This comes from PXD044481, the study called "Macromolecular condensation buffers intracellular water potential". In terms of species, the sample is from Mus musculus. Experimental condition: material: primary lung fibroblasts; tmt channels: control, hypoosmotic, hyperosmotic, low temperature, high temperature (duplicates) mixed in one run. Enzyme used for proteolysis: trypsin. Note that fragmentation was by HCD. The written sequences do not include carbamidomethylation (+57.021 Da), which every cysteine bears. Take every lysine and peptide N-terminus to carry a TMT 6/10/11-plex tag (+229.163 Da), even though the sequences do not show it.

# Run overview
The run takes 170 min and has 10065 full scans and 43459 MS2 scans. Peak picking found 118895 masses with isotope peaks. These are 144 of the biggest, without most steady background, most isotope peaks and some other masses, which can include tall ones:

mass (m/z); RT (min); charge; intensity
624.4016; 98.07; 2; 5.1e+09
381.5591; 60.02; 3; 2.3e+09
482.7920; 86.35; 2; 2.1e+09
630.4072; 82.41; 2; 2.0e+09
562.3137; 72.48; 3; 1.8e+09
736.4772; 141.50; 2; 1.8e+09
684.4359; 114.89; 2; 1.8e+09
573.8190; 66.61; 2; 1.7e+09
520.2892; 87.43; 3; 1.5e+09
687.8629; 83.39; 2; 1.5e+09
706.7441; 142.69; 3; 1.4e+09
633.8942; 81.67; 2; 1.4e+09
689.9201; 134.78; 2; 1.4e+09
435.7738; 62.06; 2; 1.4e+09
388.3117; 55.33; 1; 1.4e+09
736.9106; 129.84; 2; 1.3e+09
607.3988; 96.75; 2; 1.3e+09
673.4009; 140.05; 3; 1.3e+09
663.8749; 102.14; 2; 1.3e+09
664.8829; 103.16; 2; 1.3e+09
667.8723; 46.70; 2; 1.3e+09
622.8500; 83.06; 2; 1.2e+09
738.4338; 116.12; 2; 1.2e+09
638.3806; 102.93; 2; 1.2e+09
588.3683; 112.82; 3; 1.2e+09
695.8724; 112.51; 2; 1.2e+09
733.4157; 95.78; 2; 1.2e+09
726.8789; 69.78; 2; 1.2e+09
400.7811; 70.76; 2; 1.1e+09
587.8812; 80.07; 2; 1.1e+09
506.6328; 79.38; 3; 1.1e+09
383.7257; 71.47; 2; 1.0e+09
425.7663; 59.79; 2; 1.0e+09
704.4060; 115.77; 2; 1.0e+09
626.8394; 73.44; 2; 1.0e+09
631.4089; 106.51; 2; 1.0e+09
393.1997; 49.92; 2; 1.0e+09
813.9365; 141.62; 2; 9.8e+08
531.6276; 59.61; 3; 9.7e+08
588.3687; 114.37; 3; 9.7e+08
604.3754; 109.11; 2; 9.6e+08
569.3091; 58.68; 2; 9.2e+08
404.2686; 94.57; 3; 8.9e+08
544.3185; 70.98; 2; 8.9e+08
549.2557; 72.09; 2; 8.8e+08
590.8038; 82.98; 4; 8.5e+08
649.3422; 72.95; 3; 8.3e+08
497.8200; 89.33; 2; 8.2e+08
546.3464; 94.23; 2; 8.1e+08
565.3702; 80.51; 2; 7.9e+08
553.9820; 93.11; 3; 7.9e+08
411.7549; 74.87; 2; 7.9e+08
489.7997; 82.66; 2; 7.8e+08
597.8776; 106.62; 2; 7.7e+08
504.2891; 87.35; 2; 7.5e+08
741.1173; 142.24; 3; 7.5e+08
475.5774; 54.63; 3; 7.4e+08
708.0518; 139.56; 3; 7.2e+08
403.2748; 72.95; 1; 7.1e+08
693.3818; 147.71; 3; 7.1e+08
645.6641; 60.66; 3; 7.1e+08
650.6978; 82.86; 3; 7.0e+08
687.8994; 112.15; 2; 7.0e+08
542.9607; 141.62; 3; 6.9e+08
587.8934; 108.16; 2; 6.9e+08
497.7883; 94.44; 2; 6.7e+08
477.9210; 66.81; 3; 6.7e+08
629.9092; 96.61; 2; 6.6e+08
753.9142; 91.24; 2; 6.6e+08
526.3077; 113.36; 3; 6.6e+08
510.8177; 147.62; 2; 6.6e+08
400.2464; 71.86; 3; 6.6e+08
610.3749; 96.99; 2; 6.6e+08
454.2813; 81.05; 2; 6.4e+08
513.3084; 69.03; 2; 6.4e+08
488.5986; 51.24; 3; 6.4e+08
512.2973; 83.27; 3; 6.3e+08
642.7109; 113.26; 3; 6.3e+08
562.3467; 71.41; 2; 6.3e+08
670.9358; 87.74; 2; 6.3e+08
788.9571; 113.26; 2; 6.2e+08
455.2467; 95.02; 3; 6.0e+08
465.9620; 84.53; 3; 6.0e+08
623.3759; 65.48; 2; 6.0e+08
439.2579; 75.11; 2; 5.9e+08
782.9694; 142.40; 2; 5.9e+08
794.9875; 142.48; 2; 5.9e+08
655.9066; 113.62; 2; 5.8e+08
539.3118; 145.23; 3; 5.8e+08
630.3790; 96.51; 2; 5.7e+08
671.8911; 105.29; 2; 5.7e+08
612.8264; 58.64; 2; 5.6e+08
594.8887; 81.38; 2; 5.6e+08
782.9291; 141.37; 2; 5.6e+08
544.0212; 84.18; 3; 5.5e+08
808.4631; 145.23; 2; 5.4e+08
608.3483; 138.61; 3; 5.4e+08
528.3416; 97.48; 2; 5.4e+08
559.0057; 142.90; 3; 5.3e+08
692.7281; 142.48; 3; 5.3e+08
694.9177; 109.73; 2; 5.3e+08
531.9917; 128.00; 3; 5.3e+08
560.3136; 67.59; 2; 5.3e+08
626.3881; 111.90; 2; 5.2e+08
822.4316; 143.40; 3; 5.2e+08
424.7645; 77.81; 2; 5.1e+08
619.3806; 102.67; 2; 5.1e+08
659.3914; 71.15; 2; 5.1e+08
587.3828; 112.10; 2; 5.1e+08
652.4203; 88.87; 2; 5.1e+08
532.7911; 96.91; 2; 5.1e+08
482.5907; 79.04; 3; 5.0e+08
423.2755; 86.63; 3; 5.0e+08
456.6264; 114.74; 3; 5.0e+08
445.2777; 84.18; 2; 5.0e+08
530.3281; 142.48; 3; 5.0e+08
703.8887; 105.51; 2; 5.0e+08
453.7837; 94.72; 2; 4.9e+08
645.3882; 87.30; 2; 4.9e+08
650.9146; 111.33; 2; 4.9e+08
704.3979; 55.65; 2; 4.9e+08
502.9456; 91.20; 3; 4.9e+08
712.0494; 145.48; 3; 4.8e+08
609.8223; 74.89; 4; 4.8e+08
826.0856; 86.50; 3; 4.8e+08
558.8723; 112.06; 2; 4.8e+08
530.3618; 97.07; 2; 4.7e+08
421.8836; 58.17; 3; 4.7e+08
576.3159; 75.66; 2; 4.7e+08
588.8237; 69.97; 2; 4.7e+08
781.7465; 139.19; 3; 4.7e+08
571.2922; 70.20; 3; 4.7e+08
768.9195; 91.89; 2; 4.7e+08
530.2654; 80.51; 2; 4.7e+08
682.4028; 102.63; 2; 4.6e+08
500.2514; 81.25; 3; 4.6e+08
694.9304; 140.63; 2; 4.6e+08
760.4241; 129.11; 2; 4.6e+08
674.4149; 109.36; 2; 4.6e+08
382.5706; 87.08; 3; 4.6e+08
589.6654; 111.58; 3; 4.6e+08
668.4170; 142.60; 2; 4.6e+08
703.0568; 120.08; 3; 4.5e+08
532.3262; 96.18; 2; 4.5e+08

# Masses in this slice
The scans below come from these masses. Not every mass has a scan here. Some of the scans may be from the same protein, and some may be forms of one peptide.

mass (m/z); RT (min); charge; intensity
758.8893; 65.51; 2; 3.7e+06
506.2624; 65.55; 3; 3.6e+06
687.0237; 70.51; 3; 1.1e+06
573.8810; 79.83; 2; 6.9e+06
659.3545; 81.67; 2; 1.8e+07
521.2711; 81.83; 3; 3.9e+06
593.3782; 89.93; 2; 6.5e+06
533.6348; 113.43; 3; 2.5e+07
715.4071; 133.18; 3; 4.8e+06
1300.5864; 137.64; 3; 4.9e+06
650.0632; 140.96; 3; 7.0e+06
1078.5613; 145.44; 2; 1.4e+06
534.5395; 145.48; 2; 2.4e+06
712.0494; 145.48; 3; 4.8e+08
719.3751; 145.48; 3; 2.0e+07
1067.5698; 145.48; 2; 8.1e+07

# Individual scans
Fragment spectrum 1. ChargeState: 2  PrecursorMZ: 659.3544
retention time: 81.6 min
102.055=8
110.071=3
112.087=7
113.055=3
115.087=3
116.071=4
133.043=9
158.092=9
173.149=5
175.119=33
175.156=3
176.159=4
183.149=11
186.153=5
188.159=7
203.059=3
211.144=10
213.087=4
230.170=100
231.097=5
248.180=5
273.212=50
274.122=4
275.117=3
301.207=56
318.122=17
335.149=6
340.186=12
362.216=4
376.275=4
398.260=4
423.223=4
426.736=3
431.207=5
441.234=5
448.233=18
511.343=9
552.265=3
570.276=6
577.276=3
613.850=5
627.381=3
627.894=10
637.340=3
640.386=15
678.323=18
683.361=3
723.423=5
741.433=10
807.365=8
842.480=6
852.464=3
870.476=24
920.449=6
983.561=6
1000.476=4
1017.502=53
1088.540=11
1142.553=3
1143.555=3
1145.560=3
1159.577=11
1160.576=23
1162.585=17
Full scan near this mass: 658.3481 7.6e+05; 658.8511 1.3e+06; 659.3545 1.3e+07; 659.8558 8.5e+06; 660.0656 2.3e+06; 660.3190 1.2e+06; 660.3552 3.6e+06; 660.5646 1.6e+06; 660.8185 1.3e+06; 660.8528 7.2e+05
Explained peaks: 175.12 is y1+, 335.15 is y2+, 448.23 is y3+, 577.28 is y4+, 678.32 is y5+, 807.37 is y6+, 920.45 is y7+, 1017.50 is y8+, 301.21 is b1+, 398.26 is b2+, 511.34 is b3+, 640.39 is b4+, 741.43 is b5+, 870.48 is b6+, 983.56 is b7+, 158.09 is y1-NH3+, 318.12 is y2-NH3+, 431.21 is y3-NH3+, 1000.48 is y8-NH3+, 723.42 is b5-H2O+, 852.46 is b6-H2O+, 273.21 is a1+, 842.48 is a6+, 183.15 is internal-PL-CO, 211.14 is internal-PL, 213.09 is internal-ET-H2O, 231.10 is internal-ET, 274.12 is internal-LC, 340.19 is internal-PLE, 441.23 is internal-PLET, 570.28 is internal-PLETE, 683.36 is internal-PLETEL, 102.06 is imm(E), 112.09 is imm(R-NH3), 133.04 is imm(C(cam)), 230.17 is tag ion
Potential peptides:
1) APLETELCR - 99%
From: Thyroid hormone receptor interactor 11 (Trip11, B2RY51)

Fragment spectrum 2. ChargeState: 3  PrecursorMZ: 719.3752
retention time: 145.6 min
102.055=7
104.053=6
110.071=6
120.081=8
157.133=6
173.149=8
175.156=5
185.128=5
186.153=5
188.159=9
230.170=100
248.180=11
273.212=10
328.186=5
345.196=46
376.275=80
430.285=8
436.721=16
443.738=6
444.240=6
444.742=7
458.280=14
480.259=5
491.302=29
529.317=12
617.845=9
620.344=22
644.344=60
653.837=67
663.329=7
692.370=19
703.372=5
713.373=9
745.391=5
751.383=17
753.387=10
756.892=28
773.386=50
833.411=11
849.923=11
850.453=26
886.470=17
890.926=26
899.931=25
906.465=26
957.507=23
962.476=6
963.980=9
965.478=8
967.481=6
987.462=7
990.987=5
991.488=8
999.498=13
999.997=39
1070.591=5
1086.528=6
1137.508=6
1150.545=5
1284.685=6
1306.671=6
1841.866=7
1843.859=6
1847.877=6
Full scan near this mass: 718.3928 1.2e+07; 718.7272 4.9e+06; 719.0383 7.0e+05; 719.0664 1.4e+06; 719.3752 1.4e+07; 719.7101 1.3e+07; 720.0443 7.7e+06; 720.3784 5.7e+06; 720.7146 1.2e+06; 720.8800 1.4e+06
Explained peaks: 376.28 is y1+, 491.30 is y2+, 620.34 is y3+, 751.38 is y4+, 850.45 is y5+, 987.46 is y6+, 1086.53 is y7+, 692.37 is y10++, 756.89 is y11++, 849.92 is y13++, 906.47 is y14++, 345.20 is b1+, 458.28 is b2+, 529.32 is b3+, 644.34 is b4+, 773.39 is b5+, 886.47 is b6+, 957.51 is b7+, 1070.59 is b8+, 1306.67 is b10+, 430.29 is a2+, 745.39 is a5+, 713.37 is p-H2O+++, 157.13 is internal-LA-CO, 185.13 is internal-LA, 102.06 is imm(E), 104.05 is imm(M), 230.17 is tag ion
Potential peptides:
1) DLADELALVDVMEDK with a sodium ion in place of a proton (+21.982 Da) (unlocalised) - 90%
From: L-lactate dehydrogenase A chain (Ldha, P06151)

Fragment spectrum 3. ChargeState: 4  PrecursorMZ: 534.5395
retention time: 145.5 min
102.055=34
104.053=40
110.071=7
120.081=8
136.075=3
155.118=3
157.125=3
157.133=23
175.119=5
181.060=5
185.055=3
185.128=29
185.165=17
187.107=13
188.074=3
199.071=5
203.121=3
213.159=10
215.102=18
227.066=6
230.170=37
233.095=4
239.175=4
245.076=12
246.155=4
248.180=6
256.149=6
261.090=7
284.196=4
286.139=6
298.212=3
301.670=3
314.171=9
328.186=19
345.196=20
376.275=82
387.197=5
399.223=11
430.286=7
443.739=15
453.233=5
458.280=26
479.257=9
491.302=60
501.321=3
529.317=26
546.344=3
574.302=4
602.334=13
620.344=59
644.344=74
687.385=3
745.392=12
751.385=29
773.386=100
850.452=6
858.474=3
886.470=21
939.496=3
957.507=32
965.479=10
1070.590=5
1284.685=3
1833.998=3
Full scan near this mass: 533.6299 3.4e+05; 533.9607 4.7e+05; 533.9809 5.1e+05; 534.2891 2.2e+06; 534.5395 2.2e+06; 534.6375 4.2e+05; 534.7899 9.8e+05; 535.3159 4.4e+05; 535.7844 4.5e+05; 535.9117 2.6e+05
Explained peaks: 376.28 is y1+, 491.30 is y2+, 246.16 is y2++, 620.34 is y3+, 751.39 is y4+, 850.45 is y5+, 965.48 is y6+, 345.20 is b1+, 458.28 is b2+, 529.32 is b3+, 644.34 is b4+, 773.39 is b5+, 886.47 is b6+, 957.51 is b7+, 1070.59 is b8+, 1284.69 is b10+, 602.33 is y3-H2O+, 301.67 is y3-H2O++, 939.50 is b7-H2O+, 430.29 is a2+, 501.32 is a3+, 745.39 is a5+, 858.47 is a6+, 157.13 is internal-LA-CO, 185.13 is internal-LA, 185.17 is internal-LV-CO, 187.11 is internal-VD-CO, 213.16 is internal-LV, 215.10 is internal-VD, 227.07 is internal-DE-H2O, 233.10 is internal-ME-CO, 245.08 is internal-DE, 261.09 is internal-ME, 284.20 is internal-ALV, 298.21 is internal-LAL, 314.17 is internal-ELA, 328.19 is internal-LVD, 399.22 is internal-ALVD, 102.06 is imm(E), 104.05 is imm(M), 230.17 is tag ion
Potential peptides:
1) DLADELALVDVMEDK selected as M+1 - 99%
From: L-lactate dehydrogenase A chain (Ldha, P06151)

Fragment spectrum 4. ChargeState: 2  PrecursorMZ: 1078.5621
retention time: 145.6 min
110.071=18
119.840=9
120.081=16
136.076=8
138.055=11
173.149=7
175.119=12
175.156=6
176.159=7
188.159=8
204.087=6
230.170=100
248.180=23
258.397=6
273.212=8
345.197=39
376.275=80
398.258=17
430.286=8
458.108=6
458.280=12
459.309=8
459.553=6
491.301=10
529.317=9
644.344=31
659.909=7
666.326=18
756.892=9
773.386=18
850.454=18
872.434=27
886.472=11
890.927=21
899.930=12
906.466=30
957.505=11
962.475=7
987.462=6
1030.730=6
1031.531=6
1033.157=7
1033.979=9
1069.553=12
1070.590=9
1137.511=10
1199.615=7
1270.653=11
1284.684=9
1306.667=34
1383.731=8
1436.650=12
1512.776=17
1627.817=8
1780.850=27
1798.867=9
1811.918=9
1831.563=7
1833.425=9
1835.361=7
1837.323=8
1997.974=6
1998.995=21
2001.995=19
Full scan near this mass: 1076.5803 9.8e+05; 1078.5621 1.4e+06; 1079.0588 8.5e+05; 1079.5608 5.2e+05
Same neutral mass as scan 2, in a different charge state and at about the same time. Shared peaks include scan 2's b8+, b10+, y1+, y2+, y5+, y6+, y11++ and y14++.
Explained peaks: 376.28 is y1+, 491.30 is y2+, 850.45 is y5+, 987.46 is y6+, 1199.62 is y8+, 1270.65 is y9+, 1383.73 is y10+, 1512.78 is y11+, 756.89 is y11++, 1627.82 is y12+, 1811.92 is y14+, 906.47 is y14++, 345.20 is b1+, 458.28 is b2+, 529.32 is b3+, 644.34 is b4+, 773.39 is b5+, 886.47 is b6+, 957.51 is b7+, 1070.59 is b8+, 1306.67 is b10+, 1780.85 is b14+, 430.29 is a2+, 1069.55 is p-H2O++, 230.17 is tag ion
Potential peptides:
1) DLADELALVDVMEDK with a sodium ion in place of a proton (+21.982 Da) (unlocalised) - 90%
From: L-lactate dehydrogenase A chain (Ldha, P06151)

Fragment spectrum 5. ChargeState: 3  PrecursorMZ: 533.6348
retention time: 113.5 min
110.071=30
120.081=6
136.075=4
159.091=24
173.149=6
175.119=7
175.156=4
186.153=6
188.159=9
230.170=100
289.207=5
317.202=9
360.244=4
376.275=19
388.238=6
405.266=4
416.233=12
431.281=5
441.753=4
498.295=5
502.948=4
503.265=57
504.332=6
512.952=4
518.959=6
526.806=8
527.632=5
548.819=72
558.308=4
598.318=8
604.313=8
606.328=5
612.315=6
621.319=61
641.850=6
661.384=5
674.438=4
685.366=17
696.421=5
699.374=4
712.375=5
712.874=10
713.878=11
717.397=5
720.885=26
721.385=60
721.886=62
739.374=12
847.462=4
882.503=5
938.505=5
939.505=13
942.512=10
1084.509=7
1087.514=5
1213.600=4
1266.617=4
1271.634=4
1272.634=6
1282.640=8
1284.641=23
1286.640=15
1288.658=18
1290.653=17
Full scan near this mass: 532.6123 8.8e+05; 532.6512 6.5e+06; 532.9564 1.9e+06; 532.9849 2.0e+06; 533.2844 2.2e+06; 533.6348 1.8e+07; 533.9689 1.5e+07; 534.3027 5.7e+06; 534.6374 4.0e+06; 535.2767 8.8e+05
Explained peaks: none made
Potential peptides: unassigned

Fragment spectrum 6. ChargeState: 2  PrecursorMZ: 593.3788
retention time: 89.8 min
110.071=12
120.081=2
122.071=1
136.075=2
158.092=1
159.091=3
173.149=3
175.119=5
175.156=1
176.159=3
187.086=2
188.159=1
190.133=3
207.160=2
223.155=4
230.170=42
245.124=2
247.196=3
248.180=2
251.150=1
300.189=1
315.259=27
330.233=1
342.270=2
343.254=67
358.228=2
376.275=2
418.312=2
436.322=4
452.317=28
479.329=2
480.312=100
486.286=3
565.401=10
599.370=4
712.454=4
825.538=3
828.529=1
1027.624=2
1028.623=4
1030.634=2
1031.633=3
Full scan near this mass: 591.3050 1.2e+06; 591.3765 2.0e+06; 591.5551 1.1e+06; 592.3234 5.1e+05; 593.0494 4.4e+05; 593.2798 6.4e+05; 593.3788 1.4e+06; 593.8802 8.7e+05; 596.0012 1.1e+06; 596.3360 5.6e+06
Explained peaks: 175.12 is y1+, 828.53 is y7+, 358.23 is b1+, 486.29 is b2+, 599.37 is b3+, 712.45 is b4+, 825.54 is b5+, 158.09 is y1-NH3+, 245.12 is y2-NH3+, 330.23 is a1+, 230.17 is tag ion
Potential peptides:
1) QQLLLVSR - 90%
From: Conserved oligomeric Golgi complex subunit 7 (Cog7, Q3UM29)

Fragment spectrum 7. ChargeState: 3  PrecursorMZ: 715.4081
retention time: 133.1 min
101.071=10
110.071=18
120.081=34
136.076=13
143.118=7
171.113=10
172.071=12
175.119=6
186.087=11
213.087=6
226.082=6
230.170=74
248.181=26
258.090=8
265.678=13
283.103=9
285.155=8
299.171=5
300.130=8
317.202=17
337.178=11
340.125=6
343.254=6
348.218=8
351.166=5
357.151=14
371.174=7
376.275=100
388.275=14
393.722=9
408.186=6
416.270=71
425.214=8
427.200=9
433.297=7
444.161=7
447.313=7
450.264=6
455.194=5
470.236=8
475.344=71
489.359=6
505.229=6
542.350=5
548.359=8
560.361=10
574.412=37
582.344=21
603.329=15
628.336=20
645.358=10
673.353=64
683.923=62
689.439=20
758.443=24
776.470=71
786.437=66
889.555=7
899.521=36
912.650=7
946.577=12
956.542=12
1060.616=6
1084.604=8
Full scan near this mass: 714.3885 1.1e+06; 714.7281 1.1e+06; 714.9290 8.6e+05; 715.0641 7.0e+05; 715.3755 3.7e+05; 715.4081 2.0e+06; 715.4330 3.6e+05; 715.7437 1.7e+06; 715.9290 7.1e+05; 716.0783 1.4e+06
Explained peaks: 376.28 is y1+, 475.34 is y2+, 574.41 is y3+, 689.44 is y4+, 776.47 is y5+, 889.56 is y6+, 946.58 is y7+, 1060.62 is y8+, 317.20 is b1+, 416.27 is b2+, 673.35 is b4+, 786.44 is b5+, 899.52 is b6+, 956.54 is b7+, 1084.60 is b8+, 388.28 is a2+, 645.36 is a4+, 758.44 is a5+, 143.12 is internal-LG-CO, 171.11 is internal-LG, 172.07 is internal-NG, 186.09 is internal-GQ, 258.09 is internal-PC, 285.16 is internal-NGI, 299.17 is internal-LGQ, 300.13 is internal-GQN, 357.15 is internal-GQNG, 371.17 is internal-PCI, 101.07 is imm(Q), 230.17 is tag ion
Potential peptides:
1) SVPCILGQNGISDVVK - 99%
From: L-lactate dehydrogenase A chain (Ldha, P06151)

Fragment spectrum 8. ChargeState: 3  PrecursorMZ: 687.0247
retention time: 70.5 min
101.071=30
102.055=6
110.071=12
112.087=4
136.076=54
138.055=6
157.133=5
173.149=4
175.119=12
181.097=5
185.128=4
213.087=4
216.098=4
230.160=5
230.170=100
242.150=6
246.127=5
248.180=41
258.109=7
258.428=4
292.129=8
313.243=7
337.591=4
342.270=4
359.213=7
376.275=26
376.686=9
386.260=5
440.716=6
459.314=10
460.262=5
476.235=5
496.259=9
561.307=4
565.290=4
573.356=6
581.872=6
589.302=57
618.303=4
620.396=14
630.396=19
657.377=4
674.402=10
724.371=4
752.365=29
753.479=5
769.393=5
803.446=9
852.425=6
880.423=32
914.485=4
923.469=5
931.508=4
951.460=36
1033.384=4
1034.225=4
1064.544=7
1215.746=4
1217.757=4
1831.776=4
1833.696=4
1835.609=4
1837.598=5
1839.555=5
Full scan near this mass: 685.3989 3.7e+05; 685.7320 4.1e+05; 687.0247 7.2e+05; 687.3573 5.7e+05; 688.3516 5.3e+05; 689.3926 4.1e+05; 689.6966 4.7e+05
Explained peaks: 376.28 is y1+, 359.21 is b1+, 460.26 is b2+, 589.30 is b3+, 752.37 is b4+, 880.42 is b5+, 951.46 is b6+, 1064.54 is b7+, 459.31 is y2-CH4SO+, 573.36 is y3-CH4SO+, 674.40 is y4-CH4SO+, 803.45 is y5-CH4SO+, 931.51 is y6-CH4SO+, 561.31 is a3+, 724.37 is a4+, 852.43 is a5+, 923.47 is a6+, 101.07 is imm(Q), 102.06 is imm(E), 136.08 is imm(Y), 230.17 is tag ion
Potential peptides:
1) ETEYQALQETNM[+15.9949]K - 90%
From: Thyroid hormone receptor interactor 11 (Trip11, B2RY51)

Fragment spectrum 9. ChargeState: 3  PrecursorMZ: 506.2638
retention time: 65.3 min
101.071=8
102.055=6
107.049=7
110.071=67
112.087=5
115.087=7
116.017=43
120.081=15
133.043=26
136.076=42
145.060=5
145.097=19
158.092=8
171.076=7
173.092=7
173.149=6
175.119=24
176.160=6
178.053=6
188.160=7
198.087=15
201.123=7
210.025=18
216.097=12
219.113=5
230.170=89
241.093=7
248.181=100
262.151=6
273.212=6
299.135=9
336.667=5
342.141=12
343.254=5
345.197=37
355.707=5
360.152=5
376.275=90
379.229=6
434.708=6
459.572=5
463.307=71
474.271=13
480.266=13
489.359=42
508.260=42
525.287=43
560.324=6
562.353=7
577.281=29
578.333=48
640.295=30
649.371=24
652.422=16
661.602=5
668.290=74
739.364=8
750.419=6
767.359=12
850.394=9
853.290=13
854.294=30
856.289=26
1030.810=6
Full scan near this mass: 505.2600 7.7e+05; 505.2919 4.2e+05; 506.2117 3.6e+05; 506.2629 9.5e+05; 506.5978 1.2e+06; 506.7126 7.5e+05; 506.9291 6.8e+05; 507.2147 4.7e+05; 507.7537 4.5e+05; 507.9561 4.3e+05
Explained peaks: 376.28 is y1+, 463.31 is y2+, 578.33 is y3+, 649.37 is y4+, 750.42 is y5+, 345.20 is b1+, 508.26 is b2+, 668.29 is b3+, 767.36 is b4+, 560.32 is y3-H2O+, 850.39 is b5-H2O+, 480.27 is a2+, 640.30 is a3+, 739.36 is a4+, 133.04 is imm(C(cam)), 136.08 is imm(Y), 230.17 is tag ion
Potential peptides:
1) DYCVTAN[+0.9840]SK - 99%
From: L-lactate dehydrogenase A chain (Ldha, P06151)

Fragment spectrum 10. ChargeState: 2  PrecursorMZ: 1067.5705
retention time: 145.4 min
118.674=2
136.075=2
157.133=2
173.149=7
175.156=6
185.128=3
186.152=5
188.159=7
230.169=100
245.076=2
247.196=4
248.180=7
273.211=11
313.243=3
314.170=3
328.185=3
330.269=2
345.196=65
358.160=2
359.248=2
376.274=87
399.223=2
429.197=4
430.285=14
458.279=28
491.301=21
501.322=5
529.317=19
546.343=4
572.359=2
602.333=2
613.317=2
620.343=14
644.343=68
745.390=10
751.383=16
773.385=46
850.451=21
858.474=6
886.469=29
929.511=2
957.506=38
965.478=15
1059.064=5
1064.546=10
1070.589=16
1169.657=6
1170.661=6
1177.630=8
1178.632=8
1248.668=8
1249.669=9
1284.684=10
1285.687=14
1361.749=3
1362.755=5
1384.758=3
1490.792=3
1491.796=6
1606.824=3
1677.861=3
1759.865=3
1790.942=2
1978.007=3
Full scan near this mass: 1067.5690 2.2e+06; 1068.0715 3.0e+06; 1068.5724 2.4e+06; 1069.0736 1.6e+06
Relative to scan 2, this peptide measures about 21.98 Da lighter. Recurring here: scan 2's b6+, b7+, b8+, y1+, y2+, y3+, y4+ and y5+. Shifted by that mass: that scan's b10+ to 1284.68, y6+ to 965.48, y7+ to 1064.55.
Explained peaks: 376.27 is y1+, 491.30 is y2+, 620.34 is y3+, 751.38 is y4+, 850.45 is y5+, 965.48 is y6+, 1064.55 is y7+, 1177.63 is y8+, 1248.67 is y9+, 1361.75 is y10+, 1490.79 is y11+, 345.20 is b1+, 458.28 is b2+, 529.32 is b3+, 644.34 is b4+, 773.39 is b5+, 886.47 is b6+, 957.51 is b7+, 1070.59 is b8+, 1169.66 is b9+, 1284.68 is b10+, 359.25 is y1-NH3+, 602.33 is y3-H2O+, 430.29 is a2+, 501.32 is a3+, 745.39 is a5+, 858.47 is a6+, 929.51 is a7+, 1059.06 is p-NH3++, 157.13 is internal-LA-CO, 185.13 is internal-LA, 245.08 is internal-DE, 314.17 is internal-ELA, 328.19 is internal-LVD, 358.16 is internal-DEL, 399.22 is internal-ALVD, 429.20 is internal-LADE, 230.17 is tag ion, 1170.66 is b9+ iso1, 1178.63 is y8+ iso1, 1249.67 is y9+ iso1, 1285.69 is b10+ iso1, 1362.76 is y10+ iso1
Potential peptides:
1) DLADELALVDVMEDK - 99%
From: L-lactate dehydrogenase A chain (Ldha, P06151)

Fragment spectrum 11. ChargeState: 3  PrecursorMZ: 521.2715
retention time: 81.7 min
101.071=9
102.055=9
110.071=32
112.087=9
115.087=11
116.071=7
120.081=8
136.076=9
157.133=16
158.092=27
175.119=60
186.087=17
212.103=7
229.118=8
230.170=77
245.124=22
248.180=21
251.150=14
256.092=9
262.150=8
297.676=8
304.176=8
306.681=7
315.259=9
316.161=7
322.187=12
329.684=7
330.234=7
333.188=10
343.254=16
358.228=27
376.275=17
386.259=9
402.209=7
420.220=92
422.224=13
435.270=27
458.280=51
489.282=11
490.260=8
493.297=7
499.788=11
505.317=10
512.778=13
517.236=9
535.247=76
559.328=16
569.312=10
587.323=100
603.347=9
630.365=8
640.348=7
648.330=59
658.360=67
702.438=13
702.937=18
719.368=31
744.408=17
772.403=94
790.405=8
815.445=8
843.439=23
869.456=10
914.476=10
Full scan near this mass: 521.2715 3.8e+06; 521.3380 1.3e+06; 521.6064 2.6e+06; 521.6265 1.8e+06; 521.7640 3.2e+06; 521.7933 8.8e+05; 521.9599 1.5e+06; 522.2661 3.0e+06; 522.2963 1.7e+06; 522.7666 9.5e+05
Explained peaks: 175.12 is y1+, 262.15 is y2+, 333.19 is y3+, 420.22 is y4+, 535.25 is y5+, 648.33 is y6+, 719.37 is y7+, 790.41 is y8+, 343.25 is b1+, 458.28 is b2+, 587.32 is b3+, 658.36 is b4+, 772.40 is b5+, 843.44 is b6+, 914.48 is b7+, 158.09 is y1-NH3+, 245.12 is y2-NH3+, 316.16 is y3-NH3+, 402.21 is y4-H2O+, 517.24 is y5-H2O+, 569.31 is b3-H2O+, 640.35 is b4-H2O+, 315.26 is a1+, 559.33 is a3+, 630.37 is a4+, 744.41 is a5+, 815.45 is a6+, 186.09 is internal-AN, 229.12 is internal-LD, 102.06 is imm(E), 112.09 is imm(R-NH3), 230.17 is tag ion
Potential peptides:
1) LDEANAALDSASR - 99%
From: Thyroid hormone receptor interactor 11 (Trip11, B2RY51)

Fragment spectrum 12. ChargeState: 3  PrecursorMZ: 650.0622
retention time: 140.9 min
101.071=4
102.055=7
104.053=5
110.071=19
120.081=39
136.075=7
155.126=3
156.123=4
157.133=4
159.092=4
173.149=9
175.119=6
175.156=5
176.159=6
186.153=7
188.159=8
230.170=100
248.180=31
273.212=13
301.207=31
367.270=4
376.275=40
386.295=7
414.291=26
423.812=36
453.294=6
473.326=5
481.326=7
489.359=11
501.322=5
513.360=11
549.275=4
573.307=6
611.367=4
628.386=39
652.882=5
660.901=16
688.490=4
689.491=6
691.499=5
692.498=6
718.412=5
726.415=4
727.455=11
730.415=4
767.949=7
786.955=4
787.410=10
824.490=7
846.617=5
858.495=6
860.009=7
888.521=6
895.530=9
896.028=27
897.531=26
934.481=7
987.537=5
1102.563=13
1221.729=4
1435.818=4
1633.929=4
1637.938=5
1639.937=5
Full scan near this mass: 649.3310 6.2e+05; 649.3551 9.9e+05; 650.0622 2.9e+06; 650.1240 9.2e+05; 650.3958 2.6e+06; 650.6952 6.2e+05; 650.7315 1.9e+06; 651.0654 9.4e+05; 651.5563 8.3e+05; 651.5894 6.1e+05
Explained peaks: 376.28 is y1+, 489.36 is y2+, 846.62 is y3+, 423.81 is y3++, 481.33 is y4++, 1221.73 is y6+, 611.37 is y6++, 660.90 is y7++, 1435.82 is y8+, 718.41 is y8++, 767.95 is y9++, 824.49 is y10++, 301.21 is b1+, 414.29 is b2+, 513.36 is b3+, 628.39 is b4+, 727.46 is b5+, 858.50 is b6+, 987.54 is b7+, 1102.56 is b8+, 730.42 is b9++, 786.96 is b10++, 273.21 is a1+, 386.30 is a2+, 102.06 is imm(E), 104.05 is imm(M), 230.17 is tag ion
Potential peptides:
1) ALVDVMEDKLK - 99%
From: L-lactate dehydrogenase A chain (Ldha, P06151)

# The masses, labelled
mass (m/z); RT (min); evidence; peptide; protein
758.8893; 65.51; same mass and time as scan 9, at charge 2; DYCVTAN[+0.9840]SK; Ldha
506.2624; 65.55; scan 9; DYCVTAN[+0.9840]SK; Ldha
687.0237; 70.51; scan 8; ETEYQALQETNM[+15.9949]K; Trip11
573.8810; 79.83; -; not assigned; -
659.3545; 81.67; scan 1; APLETELCR; Trip11
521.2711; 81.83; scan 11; LDEANAALDSASR; Trip11
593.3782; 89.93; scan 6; QQLLLVSR; Cog7
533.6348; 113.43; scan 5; not assigned; -
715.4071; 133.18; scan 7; SVPCILGQNGISDVVK; Ldha
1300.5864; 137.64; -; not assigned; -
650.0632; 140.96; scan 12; ALVDVMEDKLK; Ldha
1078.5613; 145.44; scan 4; DLADELALVDVMEDK and a sodium ion in place of a proton (+21.982 Da), position not fixed by the fragments; Ldha
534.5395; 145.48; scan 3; DLADELALVDVMEDK selected as M+1; Ldha
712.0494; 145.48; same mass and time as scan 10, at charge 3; DLADELALVDVMEDK; Ldha
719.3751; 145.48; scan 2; DLADELALVDVMEDK with a sodium ion in place of a proton (+21.982 Da); the site is not settled; Ldha
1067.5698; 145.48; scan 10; DLADELALVDVMEDK; Ldha

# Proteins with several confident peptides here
- Scans 1, 8 and 11: 3 peptides of Thyroid hormone receptor interactor 11 (Trip11, B2RY51). These scans cover residues 716-724, 1473-1485 and 1720-1732 of its 1976 residues.
- Scans 2, 3, 4, 7, 9, 10 and 12: 4 peptides of L-lactate dehydrogenase A chain (Ldha, P06151). These scans cover residues 43-59, 82-90 and 290-305 of its 332 residues.